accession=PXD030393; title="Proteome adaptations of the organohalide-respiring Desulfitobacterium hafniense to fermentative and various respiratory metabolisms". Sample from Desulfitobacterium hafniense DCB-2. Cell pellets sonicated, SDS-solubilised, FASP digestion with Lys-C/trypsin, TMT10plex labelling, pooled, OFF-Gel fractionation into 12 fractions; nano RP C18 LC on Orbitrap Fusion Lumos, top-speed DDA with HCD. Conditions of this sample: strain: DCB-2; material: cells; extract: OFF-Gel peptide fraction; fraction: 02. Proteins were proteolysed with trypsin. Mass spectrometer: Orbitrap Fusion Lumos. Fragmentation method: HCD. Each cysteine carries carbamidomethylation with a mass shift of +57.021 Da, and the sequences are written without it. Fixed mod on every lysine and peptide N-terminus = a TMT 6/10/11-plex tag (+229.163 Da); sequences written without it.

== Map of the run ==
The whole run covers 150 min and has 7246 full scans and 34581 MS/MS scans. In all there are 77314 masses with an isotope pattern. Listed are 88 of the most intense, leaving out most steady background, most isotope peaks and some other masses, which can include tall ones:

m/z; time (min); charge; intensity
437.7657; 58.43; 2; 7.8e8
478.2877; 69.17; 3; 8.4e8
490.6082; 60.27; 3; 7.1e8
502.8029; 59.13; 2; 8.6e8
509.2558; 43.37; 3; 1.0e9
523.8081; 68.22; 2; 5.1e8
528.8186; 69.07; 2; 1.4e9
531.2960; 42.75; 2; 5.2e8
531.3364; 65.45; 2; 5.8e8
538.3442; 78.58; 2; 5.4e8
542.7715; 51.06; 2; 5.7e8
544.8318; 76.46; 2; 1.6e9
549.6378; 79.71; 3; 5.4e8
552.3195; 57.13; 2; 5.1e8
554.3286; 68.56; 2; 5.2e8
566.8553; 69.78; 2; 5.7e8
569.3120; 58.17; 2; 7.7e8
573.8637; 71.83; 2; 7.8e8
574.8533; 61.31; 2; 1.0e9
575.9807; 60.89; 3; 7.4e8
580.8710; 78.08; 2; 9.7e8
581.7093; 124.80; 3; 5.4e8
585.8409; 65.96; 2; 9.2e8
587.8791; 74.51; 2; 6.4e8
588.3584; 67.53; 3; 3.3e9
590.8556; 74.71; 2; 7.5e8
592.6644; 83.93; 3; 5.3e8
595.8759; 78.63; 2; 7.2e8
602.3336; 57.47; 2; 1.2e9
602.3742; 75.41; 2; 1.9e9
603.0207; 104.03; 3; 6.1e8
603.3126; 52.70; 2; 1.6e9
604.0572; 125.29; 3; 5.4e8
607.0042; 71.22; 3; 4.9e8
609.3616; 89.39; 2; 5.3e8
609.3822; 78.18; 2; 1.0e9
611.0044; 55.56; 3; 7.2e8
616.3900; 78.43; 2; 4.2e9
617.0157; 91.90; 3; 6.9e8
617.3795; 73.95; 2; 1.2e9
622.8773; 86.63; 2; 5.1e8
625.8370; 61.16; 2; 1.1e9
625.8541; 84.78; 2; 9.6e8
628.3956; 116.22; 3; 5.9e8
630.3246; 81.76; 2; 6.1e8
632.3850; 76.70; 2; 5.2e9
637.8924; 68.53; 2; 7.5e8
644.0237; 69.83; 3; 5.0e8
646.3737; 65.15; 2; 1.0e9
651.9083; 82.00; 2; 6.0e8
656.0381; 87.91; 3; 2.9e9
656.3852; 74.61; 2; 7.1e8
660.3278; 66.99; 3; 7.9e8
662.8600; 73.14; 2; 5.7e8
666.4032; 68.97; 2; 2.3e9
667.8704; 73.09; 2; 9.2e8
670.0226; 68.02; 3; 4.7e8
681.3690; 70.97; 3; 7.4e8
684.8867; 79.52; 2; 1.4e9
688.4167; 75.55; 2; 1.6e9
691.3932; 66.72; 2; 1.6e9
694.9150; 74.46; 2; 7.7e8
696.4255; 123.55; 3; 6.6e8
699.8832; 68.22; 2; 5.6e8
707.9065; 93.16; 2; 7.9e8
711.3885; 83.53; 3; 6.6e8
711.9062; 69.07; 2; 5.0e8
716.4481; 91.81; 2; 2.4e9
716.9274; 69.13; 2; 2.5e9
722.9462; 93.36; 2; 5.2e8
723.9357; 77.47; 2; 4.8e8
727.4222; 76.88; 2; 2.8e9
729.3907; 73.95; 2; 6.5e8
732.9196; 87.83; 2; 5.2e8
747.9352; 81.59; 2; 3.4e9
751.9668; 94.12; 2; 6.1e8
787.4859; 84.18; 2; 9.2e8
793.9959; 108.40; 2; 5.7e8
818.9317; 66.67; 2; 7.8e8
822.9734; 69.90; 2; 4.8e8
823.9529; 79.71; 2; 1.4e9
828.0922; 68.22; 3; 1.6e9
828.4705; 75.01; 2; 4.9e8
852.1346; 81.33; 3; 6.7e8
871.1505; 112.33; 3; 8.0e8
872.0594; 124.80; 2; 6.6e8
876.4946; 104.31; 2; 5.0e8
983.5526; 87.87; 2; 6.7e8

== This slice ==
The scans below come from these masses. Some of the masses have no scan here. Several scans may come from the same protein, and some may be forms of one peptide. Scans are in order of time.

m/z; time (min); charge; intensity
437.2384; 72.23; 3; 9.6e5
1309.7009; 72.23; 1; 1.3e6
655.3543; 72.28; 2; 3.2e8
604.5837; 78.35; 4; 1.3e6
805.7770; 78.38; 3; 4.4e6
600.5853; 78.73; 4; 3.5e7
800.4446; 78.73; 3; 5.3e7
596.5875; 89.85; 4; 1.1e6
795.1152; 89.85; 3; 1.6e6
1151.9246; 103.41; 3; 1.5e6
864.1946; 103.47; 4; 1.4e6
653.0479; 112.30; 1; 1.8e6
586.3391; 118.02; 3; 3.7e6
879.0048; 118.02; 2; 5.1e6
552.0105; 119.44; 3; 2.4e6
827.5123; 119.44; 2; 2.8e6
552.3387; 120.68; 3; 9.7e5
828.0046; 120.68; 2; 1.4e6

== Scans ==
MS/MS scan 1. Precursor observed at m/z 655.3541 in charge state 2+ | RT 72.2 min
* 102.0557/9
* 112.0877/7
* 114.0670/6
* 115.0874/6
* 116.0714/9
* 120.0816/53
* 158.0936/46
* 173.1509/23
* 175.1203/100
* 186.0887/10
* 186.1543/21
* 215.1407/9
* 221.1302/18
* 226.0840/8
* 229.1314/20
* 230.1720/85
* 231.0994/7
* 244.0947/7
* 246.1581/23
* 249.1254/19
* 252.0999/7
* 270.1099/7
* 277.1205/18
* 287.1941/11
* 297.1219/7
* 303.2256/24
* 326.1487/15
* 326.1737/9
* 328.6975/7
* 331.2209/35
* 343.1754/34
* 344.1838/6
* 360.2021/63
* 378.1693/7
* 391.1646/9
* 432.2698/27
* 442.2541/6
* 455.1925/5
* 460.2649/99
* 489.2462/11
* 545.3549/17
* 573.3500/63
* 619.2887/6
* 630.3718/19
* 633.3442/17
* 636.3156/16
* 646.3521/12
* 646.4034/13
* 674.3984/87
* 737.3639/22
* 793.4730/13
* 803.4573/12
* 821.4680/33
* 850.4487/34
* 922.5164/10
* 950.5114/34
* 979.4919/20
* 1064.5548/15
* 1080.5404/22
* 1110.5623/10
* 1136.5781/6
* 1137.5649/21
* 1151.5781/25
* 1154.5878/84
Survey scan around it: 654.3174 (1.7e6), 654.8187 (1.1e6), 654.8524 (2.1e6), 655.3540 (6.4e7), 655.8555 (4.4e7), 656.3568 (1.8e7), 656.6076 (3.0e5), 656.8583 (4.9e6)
Proposed peptide: TELTFENAR
Est. probability: 99%
Alternative assignments: none
Source protein: CO-methylating acetyl-CoA synthase (Dhaf_2797, B8FXA2)
Labelled peaks: y1 at 175.12, b2 at 460.26, b4 at 674.40, cleaved tag at 230.17, y3 at 360.20, b3 at 573.35, imm(F) at 120.08, y1-17 at 158.09, b1 at 331.22, y3-17 at 343.18, b6 at 950.51, y7 at 850.45, b5 at 821.47, a2 at 432.27, a1 at 303.23, y2 at 246.16, y6 at 737.36, y8 at 979.49, y2-17 at 229.13, TF internal at 249.13, FE internal at 277.12, TF-28 internal at 221.13, a3 at 545.35, y5 at 636.32, b7 at 1064.55, a5 at 793.47, a4 at 646.40, prec-18^2 at 646.35, b5-18 at 803.46, y4 at 489.25, NA internal at 186.09, a6 at 922.52, ELT-18 internal at 326.17, FEN internal at 391.16, imm(E) at 102.06, LT internal at 215.14, EN-18 internal at 226.08, TFE internal at 378.17, imm(R-17) at 112.09, EN internal at 244.09, y5-17 at 619.29, ELT internal at 344.18, b2-18 at 442.25

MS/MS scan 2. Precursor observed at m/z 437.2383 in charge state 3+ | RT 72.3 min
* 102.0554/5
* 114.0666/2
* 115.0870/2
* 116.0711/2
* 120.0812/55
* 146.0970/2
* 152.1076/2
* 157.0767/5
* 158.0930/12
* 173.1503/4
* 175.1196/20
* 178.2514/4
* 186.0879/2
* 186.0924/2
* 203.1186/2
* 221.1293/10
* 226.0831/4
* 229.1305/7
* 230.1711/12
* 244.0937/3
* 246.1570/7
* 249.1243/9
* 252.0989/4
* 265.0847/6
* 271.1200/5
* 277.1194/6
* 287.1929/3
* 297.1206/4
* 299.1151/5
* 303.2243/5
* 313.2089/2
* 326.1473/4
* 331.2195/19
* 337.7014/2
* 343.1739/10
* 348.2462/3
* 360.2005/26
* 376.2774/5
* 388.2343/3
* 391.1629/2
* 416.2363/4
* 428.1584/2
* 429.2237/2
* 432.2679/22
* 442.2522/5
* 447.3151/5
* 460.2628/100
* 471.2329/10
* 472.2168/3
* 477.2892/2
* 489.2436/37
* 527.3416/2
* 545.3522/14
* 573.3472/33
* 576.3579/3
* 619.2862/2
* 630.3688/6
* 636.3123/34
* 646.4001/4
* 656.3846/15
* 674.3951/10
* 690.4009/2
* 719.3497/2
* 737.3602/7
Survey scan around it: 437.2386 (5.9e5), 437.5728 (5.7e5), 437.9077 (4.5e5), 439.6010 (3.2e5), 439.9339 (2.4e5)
The same neutral mass as scan 1, at another charge and at about the same time. The peaks in common include scan 1's b3, b4, y1, y2, y3, y4, y5 and y6.
Proposed peptide: TELTFENAR
Est. probability: 99%
Alternative assignments: none
Source protein: CO-methylating acetyl-CoA synthase (Dhaf_2797, B8FXA2)
Labelled peaks: b2 at 460.26, imm(F) at 120.08, y4 at 489.24, y5 at 636.31, b3 at 573.35, y3 at 360.20, a2 at 432.27, y1 at 175.12, b1 at 331.22, b4-18 at 656.38, a3 at 545.35, cleaved tag at 230.17, y1-17 at 158.09, y4-18 at 471.23, y3-17 at 343.17, TF-28 internal at 221.13, b4 at 674.40, TF internal at 249.12, y2 at 246.16, y2-17 at 229.13, y6 at 737.36, FE internal at 277.12, a1 at 303.22, imm(E) at 102.06, b2-18 at 442.25, a4 at 646.40, EN-18 internal at 226.08, EN internal at 244.09, y4-17 at 472.22, NA internal at 186.09, FEN internal at 391.16, y5-17 at 619.29, y6-18 at 719.35

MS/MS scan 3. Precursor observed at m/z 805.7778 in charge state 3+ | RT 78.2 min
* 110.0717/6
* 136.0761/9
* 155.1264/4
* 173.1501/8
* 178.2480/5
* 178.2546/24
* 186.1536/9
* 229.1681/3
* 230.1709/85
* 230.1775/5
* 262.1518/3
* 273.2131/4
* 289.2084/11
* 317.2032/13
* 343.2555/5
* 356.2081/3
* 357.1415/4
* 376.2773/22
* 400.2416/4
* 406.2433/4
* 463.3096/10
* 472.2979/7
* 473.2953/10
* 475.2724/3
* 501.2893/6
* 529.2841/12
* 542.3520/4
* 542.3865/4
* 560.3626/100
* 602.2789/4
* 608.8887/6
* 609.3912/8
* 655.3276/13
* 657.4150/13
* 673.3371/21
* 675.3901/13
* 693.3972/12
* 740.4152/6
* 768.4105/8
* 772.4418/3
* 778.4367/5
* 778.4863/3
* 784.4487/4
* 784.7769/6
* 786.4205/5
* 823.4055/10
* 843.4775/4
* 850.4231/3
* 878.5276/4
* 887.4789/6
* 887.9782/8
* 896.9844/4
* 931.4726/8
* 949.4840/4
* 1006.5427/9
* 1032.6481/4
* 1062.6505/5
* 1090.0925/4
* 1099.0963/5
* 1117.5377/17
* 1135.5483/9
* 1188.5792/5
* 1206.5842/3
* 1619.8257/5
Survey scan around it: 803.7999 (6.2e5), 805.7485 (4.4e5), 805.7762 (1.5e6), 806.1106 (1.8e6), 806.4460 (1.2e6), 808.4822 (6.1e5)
Proposed peptide: SM(diox)EQIYADAIKDPSK
Est. probability: 85%
Alternative assignments: none
Source protein: CO-methylating acetyl-CoA synthase (Dhaf_2797, B8FXA2)
Labelled peaks: y3 at 560.36, cleaved tag at 230.17, y1 at 376.28, DAIK internal at 657.42, y4 at 675.39, b1 at 317.20, a1 at 289.21, y2 at 463.31, imm(Y) at 136.08, y7^2 isotope at 609.39, y7^2 at 608.89, y3-18 at 542.35, y5 at 1032.65, AIK internal at 542.39, b5 at 850.42

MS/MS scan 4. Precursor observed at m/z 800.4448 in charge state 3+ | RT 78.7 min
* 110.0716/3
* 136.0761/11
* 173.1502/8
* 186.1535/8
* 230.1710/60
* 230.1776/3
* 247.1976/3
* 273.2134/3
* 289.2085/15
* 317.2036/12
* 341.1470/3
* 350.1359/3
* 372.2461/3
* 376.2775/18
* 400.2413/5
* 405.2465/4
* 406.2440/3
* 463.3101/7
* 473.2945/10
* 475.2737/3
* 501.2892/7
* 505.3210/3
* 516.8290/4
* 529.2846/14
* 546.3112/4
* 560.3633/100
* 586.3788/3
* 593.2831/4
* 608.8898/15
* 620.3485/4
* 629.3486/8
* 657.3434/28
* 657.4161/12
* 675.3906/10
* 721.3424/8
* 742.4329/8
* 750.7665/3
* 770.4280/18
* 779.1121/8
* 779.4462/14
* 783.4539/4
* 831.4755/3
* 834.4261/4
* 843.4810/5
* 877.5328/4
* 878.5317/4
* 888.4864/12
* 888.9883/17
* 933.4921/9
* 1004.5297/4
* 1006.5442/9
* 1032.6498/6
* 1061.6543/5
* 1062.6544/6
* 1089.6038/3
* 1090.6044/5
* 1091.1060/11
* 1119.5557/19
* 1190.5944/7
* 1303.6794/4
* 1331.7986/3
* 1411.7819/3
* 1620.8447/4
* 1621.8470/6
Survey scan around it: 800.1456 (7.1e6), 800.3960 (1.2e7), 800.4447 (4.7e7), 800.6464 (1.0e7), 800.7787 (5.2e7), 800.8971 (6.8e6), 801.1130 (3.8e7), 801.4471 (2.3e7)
Relative to scan 3, this peptide measures about 16.00 Da lighter. The peaks in common include that scan's b1, y1, y2, y3, y4, y5 and y7^2. Moved by the same mass: that scan's b5 to 834.43.
Proposed peptide: SM(ox)EQIYADAIKDPSK
Est. probability: 99%
Alternative assignments: none
Source protein: CO-methylating acetyl-CoA synthase (Dhaf_2797, B8FXA2)
Labelled peaks: y3 at 560.36, cleaved tag at 230.17, b4-64 at 657.34, b8-64 at 1119.56, b5-64 at 770.43, y1 at 376.28, a1 at 289.21, y7^2 at 608.89, prec-64^3 isotope at 779.45, b3-64 at 529.28, DAIK internal at 657.42, b1 at 317.20, imm(Y) at 136.08, y4 at 675.39, b6-64 at 933.49, prec-64^3 at 779.11, b4 at 721.34, y2 at 463.31, b9-64 at 1190.59, y5 at 1032.65, b2-64 at 400.24, b7-64 at 1004.53, b5 at 834.43, b10-64 at 1303.68, y5^2 at 516.83, b3 at 593.28, y10^2 at 783.45, y11-17^2 at 831.48, YAD internal at 350.14, y8 at 1331.80, IKD internal at 586.38

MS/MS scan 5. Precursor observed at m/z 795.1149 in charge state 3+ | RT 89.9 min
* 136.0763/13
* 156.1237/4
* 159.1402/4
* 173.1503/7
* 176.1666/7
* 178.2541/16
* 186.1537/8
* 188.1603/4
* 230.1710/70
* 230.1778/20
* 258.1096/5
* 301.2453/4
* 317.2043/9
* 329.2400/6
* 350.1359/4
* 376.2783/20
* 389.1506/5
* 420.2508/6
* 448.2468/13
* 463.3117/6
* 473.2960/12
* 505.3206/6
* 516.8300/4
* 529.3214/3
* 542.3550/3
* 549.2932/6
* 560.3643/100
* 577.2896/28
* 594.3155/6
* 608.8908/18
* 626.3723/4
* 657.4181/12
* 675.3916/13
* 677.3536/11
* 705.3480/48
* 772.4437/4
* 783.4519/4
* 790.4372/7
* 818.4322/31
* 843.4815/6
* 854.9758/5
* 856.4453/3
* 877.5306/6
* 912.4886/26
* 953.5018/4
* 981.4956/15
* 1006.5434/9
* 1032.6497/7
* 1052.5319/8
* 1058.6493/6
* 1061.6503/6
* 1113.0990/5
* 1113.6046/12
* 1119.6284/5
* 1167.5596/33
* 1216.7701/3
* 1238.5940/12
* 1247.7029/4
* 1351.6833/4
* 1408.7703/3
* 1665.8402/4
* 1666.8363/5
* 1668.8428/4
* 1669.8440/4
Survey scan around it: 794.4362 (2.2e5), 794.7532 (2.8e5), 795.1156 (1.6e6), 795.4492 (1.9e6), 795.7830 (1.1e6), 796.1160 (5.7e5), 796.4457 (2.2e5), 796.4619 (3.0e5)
Compared with scan 4, the neutral mass is about 15.99 Da lighter. The peaks in common include scan 4's y1, y2, y3, y4, y5, y5^2, y7^2 and y10^2. Moved by the same mass: scan 4's b3 to 577.29, b4 to 705.35, b5 to 818.43.
Proposed peptide: SMEQIYADAIKDPSK
Est. probability: 99%
Alternative assignments: none
Source protein: CO-methylating acetyl-CoA synthase (Dhaf_2797, B8FXA2)
Labelled peaks: y3 at 560.36, cleaved tag at 230.17, b4 at 705.35, b8 at 1167.56, b5 at 818.43, b3 at 577.29, b12^2 at 912.49, y1 at 376.28, y7^2 at 608.89, b6 at 981.50, imm(Y) at 136.08, b2 at 448.25, y4 at 675.39, b9 at 1238.59, KD internal at 473.30, DAIK internal at 657.42, a4 at 677.35, b1 at 317.20, b7 at 1052.53, a5 at 790.44, y5 at 1032.65, a3 at 549.29, y2 at 463.31, a2 at 420.25, EQ internal at 258.11, MEQ internal at 389.15, b11^2 at 854.98, b10 at 1351.68, y10^2 at 783.45, YAD internal at 350.14, y5^2 at 516.83, a6 at 953.50, y3-18 at 542.36, y7 at 1216.77

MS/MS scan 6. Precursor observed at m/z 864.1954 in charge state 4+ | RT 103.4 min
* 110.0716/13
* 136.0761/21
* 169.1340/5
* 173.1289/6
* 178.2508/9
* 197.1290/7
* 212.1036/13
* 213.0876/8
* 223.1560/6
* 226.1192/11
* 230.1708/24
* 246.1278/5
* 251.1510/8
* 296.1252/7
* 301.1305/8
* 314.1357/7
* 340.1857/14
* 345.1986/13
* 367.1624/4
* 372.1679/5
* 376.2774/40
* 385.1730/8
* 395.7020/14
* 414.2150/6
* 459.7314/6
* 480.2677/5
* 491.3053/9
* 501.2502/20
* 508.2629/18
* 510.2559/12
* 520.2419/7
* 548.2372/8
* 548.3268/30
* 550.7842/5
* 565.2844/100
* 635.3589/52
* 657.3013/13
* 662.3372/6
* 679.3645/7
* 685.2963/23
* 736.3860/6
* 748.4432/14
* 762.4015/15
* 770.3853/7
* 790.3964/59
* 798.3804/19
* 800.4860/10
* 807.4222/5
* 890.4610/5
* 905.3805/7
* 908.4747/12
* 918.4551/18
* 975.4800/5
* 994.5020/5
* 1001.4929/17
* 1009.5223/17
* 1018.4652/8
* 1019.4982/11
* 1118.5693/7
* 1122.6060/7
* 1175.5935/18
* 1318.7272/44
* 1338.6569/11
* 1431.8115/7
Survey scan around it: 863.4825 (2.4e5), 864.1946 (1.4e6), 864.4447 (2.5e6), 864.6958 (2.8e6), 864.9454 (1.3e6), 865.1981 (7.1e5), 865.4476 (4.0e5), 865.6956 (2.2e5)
Proposed peptide: DYGPQQTVGYPDTAYHLPVITCLSGDK
Est. probability: 99%
Alternative assignments: none
Source protein: CO-methylating acetyl-CoA synthase (Dhaf_2797, B8FXA2)
Labelled peaks: b3 at 565.28, b5 at 790.40, y4 at 635.36, y10 at 1318.73, y1 at 376.28, y3 at 548.33, cleaved tag at 230.17, PDTAYH internal at 685.30, imm(Y) at 136.08, b2 at 508.26, b9 at 1175.59, b6 at 918.46, b7-18 at 1001.49, y7 at 1009.52, a5 at 762.40, y5 at 748.44, imm(H) at 110.07, b1 at 345.20, y6 at 908.47, b10 at 1338.66, b7 at 1019.50, PQ internal at 226.12, y2 at 491.31, YH internal at 301.13, PD internal at 213.09, PDTA internal at 385.17, HL internal at 251.15, PDTAY internal at 548.24, PDT internal at 314.14, y11 at 1431.81, PV internal at 197.13, b8 at 1118.57, y8 at 1122.61, PDT-18 internal at 296.13, YHL internal at 414.22, HL-28 internal at 223.16, b4 at 662.34, AYH internal at 372.17, y6-18 at 890.46, PV-28 internal at 169.13, a2 at 480.27

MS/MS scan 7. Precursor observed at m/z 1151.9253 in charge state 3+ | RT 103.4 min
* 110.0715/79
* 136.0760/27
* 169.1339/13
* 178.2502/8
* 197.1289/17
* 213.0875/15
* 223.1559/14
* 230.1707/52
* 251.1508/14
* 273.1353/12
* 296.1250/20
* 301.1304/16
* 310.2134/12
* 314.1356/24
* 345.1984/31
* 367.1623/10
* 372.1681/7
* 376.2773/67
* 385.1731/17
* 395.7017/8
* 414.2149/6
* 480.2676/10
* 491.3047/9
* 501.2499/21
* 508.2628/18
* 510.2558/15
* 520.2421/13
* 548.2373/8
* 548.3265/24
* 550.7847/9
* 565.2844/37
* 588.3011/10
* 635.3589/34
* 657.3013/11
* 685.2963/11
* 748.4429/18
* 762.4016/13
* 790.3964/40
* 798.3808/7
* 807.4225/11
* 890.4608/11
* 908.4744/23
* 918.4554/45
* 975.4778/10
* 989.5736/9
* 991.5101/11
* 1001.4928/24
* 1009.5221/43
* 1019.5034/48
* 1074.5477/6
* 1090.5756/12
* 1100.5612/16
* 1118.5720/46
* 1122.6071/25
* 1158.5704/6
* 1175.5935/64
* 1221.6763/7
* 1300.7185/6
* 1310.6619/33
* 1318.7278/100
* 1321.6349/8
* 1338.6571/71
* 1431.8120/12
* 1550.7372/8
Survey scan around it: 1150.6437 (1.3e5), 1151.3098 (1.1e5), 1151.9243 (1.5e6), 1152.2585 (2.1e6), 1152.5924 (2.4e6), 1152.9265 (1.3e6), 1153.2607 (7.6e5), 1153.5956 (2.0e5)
Same neutral mass as scan 6, in a different charge state and at about the same time. Shared peaks include that scan's y3, y4, y5, y6, y7, y8, y10 and y11.
Proposed peptide: DYGPQQTVGYPDTAYHLPVITCLSGDK
Est. probability: 99%
Alternative assignments: none
Source protein: CO-methylating acetyl-CoA synthase (Dhaf_2797, B8FXA2)
Labelled peaks: y10 at 1318.73, imm(H) at 110.07, b10 at 1338.66, y1 at 376.28, b9 at 1175.59, cleaved tag at 230.17, b7 at 1019.50, b8 at 1118.57, b6 at 918.46, y7 at 1009.52, b5 at 790.40, b3 at 565.28, y4 at 635.36, a10 at 1310.66, b1 at 345.20, imm(Y) at 136.08, y8 at 1122.61, y3 at 548.33, PDT internal at 314.14, b7-18 at 1001.49, y6 at 908.47, PDT-18 internal at 296.13, b2 at 508.26, y5 at 748.44, PV internal at 197.13, PDTA internal at 385.17, YH internal at 301.13, b8-18 at 1100.56, PD internal at 213.09, HL-28 internal at 223.16, HL internal at 251.15, PV-28 internal at 169.13, a5 at 762.40, a8 at 1090.58, y11 at 1431.81, LPV internal at 310.21, YH-28 internal at 273.14, y7-18 at 991.51, y6-18 at 890.46, PDTAYH internal at 685.30, a2 at 480.27, y2 at 491.30, PDTAY internal at 548.24, b12 at 1550.74, b10-17 at 1321.63, y9 at 1221.68, AYH internal at 372.17, YHL internal at 414.21, b9-17 at 1158.57, y10-18 at 1300.72

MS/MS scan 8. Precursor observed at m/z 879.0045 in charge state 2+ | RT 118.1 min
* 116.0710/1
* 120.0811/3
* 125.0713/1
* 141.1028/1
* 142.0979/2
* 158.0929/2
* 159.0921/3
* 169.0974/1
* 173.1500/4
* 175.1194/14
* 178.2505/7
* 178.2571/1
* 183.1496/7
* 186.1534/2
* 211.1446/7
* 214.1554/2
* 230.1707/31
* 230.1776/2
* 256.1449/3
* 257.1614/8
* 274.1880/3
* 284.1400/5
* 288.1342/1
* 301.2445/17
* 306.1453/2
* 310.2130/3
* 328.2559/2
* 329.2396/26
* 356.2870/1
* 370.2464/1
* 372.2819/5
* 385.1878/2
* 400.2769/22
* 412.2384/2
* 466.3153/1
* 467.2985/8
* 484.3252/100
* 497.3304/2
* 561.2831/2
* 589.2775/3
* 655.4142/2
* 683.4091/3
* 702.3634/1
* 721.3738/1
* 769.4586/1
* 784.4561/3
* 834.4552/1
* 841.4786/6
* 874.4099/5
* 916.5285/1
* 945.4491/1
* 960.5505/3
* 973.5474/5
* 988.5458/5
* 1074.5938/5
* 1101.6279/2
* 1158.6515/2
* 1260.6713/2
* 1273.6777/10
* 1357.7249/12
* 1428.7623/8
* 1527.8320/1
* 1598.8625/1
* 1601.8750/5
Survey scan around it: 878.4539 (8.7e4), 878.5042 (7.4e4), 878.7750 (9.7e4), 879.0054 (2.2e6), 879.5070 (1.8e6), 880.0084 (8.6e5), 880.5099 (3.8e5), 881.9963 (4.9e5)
Proposed peptide: VAPWTGFLGDPIVR
Est. probability: 99%
Alternative assignments: none
Source protein: CO-methylating acetyl-CoA synthase (Dhaf_2797, B8FXA2)
Labelled peaks: y4 at 484.33, cleaved tag at 230.17, b1 at 329.24, b2 at 400.28, a1 at 301.24, y1 at 175.12, y12 at 1357.72, b10 at 1273.68, y13 at 1428.76, y4-17 at 467.30, y2-17 at 257.16, PI internal at 211.14, PI-28 internal at 183.15, b6 at 841.48, a2 at 372.28, b7 at 988.55, y9 at 973.55, PW internal at 284.14, y10 at 1074.59, PW-28 internal at 256.14, imm(F) at 120.08, b4 at 683.41, b5 at 784.46, a7 at 960.55, imm(W) at 159.09, y2 at 274.19, PWTGF internal at 589.28, PIV internal at 310.21, a4 at 655.41, y11 at 1260.67, PWT internal at 385.19, y1-17 at 158.09, b3 at 497.33, b8 at 1101.63, b9 at 1158.65, TGF internal at 306.15, y8 at 916.53, y4-18 at 466.32, AP internal at 169.10, y3-17 at 370.25, PWTGFL internal at 702.36, AP-28 internal at 141.10, WT internal at 288.13, y7 at 769.46

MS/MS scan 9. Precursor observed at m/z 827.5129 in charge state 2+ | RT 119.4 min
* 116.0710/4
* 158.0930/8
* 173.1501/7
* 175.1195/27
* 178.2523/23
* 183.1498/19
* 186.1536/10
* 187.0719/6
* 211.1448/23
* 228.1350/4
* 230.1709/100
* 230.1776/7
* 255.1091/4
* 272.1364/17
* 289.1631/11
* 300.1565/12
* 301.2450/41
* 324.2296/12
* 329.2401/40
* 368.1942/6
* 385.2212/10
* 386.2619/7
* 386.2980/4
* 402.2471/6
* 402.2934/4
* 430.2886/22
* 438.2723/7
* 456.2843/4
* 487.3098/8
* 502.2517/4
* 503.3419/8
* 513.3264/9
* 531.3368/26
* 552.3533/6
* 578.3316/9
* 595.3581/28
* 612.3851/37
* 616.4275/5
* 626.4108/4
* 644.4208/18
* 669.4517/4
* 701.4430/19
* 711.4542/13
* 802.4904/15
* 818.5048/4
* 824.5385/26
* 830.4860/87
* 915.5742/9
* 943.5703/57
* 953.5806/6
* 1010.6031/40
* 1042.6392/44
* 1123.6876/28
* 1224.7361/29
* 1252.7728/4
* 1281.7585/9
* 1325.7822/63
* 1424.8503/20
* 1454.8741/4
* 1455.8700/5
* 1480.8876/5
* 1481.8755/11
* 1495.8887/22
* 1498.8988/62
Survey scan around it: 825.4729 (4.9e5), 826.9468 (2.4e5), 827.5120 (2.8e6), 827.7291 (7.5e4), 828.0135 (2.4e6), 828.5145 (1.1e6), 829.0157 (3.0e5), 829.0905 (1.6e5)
Proposed peptide: VTTLGELVPLLNR
Est. probability: 99%
Alternative assignments: none
Source protein: CO-methylating acetyl-CoA synthase (Dhaf_2797, B8FXA2)
Labelled peaks: cleaved tag at 230.17, b6 at 830.49, y12 at 1325.78, b7 at 943.57, b8 at 1042.64, a1 at 301.25, y9 at 1010.60, b1 at 329.24, y5 at 612.39, y11 at 1224.74, y10 at 1123.69, y5-17 at 595.36, y1 at 175.12, y7 at 824.54, b3 at 531.34, PL internal at 211.14, b2 at 430.29, b5 at 701.44, PL-28 internal at 183.15, b4 at 644.42, y2-17 at 272.14, a6 at 802.49, y6 at 711.45, PLL internal at 324.23, LGE internal at 300.16, y2 at 289.16, y3-17 at 385.22, a7 at 915.57, b3-18 at 513.33, a3 at 503.34, y1-17 at 158.09, PLLN internal at 438.27, GE internal at 187.07, y8 at 953.58, y3 at 402.25, a4 at 616.43, a2 at 402.29, LN internal at 228.14, b4-18 at 626.41, b10 at 1252.77, prec-18^2 at 818.50

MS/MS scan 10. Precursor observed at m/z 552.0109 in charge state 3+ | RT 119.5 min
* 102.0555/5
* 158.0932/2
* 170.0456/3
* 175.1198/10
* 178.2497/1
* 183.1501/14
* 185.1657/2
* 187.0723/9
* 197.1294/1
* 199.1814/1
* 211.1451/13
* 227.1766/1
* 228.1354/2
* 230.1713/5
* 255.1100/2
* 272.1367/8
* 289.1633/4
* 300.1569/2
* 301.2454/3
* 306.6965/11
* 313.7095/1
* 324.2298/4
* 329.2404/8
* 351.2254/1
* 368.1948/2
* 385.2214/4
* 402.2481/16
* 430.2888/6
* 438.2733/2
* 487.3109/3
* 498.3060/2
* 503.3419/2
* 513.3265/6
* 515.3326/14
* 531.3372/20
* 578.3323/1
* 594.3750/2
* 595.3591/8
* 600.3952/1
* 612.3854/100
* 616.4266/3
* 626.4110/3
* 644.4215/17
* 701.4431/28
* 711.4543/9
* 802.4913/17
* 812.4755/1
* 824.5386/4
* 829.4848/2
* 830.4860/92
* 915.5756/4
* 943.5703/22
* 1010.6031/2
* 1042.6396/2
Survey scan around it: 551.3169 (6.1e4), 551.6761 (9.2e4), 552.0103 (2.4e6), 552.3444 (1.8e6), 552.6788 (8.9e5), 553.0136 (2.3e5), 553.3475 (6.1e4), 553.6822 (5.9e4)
Same neutral mass as scan 9, at another charge and at about the same time. The peaks in common include scan 9's b8, y1, y2, y3, y5, y6, y7 and y9.
Proposed peptide: VTTLGELVPLLNR
Est. probability: 99%
Alternative assignments: none
Source protein: CO-methylating acetyl-CoA synthase (Dhaf_2797, B8FXA2)
Labelled peaks: y5 at 612.39, b6 at 830.49, b5 at 701.44, b7 at 943.57, b3 at 531.34, a6 at 802.49, b4 at 644.42, y3 at 402.25, y4 at 515.33, PL-28 internal at 183.15, PL internal at 211.15, y5^2 at 306.70, y1 at 175.12, y6 at 711.45, GE internal at 187.07, b1 at 329.24, y2-17 at 272.14, y5-17 at 595.36, b2 at 430.29, b3-18 at 513.33, cleaved tag at 230.17, imm(E) at 102.06, y3-17 at 385.22, a7 at 915.58, y7 at 824.54, PLL internal at 324.23, y2 at 289.16, a4 at 616.43, a1 at 301.25, b4-18 at 626.41, LN internal at 228.14, y1-17 at 158.09, b8 at 1042.64, a3 at 503.34, PLLN internal at 438.27, LGE internal at 300.16, y4-17 at 498.31, y9 at 1010.60, VP internal at 197.13, LL-28 internal at 199.18, b6-18 at 812.48, LL internal at 227.18

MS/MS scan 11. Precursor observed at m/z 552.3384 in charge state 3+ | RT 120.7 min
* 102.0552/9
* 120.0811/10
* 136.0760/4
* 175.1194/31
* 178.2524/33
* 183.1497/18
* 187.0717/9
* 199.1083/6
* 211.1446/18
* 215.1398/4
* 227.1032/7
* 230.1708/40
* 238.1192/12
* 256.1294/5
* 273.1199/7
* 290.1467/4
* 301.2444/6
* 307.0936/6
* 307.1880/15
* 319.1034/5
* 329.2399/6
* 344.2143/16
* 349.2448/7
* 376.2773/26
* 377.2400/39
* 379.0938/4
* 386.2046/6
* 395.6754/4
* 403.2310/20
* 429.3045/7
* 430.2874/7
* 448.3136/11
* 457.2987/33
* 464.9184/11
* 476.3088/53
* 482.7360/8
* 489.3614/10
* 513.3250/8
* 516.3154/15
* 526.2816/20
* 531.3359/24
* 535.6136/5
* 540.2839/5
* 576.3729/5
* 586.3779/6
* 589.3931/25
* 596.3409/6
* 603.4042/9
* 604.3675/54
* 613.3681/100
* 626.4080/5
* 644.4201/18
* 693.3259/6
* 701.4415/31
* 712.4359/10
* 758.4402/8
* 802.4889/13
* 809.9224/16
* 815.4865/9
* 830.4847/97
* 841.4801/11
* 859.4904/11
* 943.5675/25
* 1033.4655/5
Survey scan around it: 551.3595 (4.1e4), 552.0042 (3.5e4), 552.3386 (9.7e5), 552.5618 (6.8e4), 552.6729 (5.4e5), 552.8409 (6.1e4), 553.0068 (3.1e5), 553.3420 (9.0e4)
Against scan 9, the neutral mass is about 0.98 Da heavier. Recurring here: that scan's b1, b2, b3, b4, b5, b6, b7 and y1. Shifted by that mass: scan 9's y2 to 290.15, y3 to 403.23, y5 to 613.37, y6 to 712.44.
Proposed peptide: VTTLGELVPLLN(deam)R
Est. probability: 99%
Alternative assignments: none
Source protein: CO-methylating acetyl-CoA synthase (Dhaf_2797, B8FXA2)
Labelled peaks: y5 at 613.37, b6 at 830.48, cleaved tag at 230.17, b5 at 701.44, y1 at 175.12, b7 at 943.57, b3 at 531.34, y3 at 403.23, b4 at 644.42, PL-28 internal at 183.15, PL internal at 211.14, y5^2 at 307.19, y4 at 516.32, a6 at 802.49, y6 at 712.44, GE internal at 187.07, imm(E) at 102.06, b3-18 at 513.33, b2 at 430.29, y2-17 at 273.12, b1 at 329.24, y3-17 at 386.20, y5-17 at 596.34, a1 at 301.24, b4-18 at 626.41, y2 at 290.15, TL internal at 215.14

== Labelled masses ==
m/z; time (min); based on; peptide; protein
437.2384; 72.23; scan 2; TELTFENAR; CO-methylating acetyl-CoA synthase (B8FXA2)
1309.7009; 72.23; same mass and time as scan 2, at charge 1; TELTFENAR; CO-methylating acetyl-CoA synthase (B8FXA2)
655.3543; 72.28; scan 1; TELTFENAR; CO-methylating acetyl-CoA synthase (B8FXA2)
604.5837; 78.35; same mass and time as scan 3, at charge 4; SM(diox)EQIYADAIKDPSK; CO-methylating acetyl-CoA synthase (B8FXA2)
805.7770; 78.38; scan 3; SM(diox)EQIYADAIKDPSK; CO-methylating acetyl-CoA synthase (B8FXA2)
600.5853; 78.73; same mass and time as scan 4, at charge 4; SM(ox)EQIYADAIKDPSK; CO-methylating acetyl-CoA synthase (B8FXA2)
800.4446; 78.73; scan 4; SM(ox)EQIYADAIKDPSK; CO-methylating acetyl-CoA synthase (B8FXA2)
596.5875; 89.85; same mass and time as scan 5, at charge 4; SMEQIYADAIKDPSK; CO-methylating acetyl-CoA synthase (B8FXA2)
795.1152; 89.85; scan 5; SMEQIYADAIKDPSK; CO-methylating acetyl-CoA synthase (B8FXA2)
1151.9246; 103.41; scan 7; DYGPQQTVGYPDTAYHLPVITCLSGDK; CO-methylating acetyl-CoA synthase (B8FXA2)
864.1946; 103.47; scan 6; DYGPQQTVGYPDTAYHLPVITCLSGDK; CO-methylating acetyl-CoA synthase (B8FXA2)
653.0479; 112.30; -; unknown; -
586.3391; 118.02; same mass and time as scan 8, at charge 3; VAPWTGFLGDPIVR; CO-methylating acetyl-CoA synthase (B8FXA2)
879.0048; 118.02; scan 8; VAPWTGFLGDPIVR; CO-methylating acetyl-CoA synthase (B8FXA2)
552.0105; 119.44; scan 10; VTTLGELVPLLNR; CO-methylating acetyl-CoA synthase (B8FXA2)
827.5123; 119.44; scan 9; VTTLGELVPLLNR; CO-methylating acetyl-CoA synthase (B8FXA2)
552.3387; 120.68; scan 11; VTTLGELVPLLN(deam)R; CO-methylating acetyl-CoA synthase (B8FXA2)
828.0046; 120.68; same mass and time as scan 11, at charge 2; VTTLGELVPLLN(deam)R; CO-methylating acetyl-CoA synthase (B8FXA2)

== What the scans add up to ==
- Scans 1, 2, 3, 4, 5, 6, 7, 8, 9, 10 and 11: 5 peptides of CO-methylating acetyl-CoA synthase (Dhaf_2797, B8FXA2). These scans cover residues 2-16, 46-85, 92-100 and 126-139 of its 726 residues.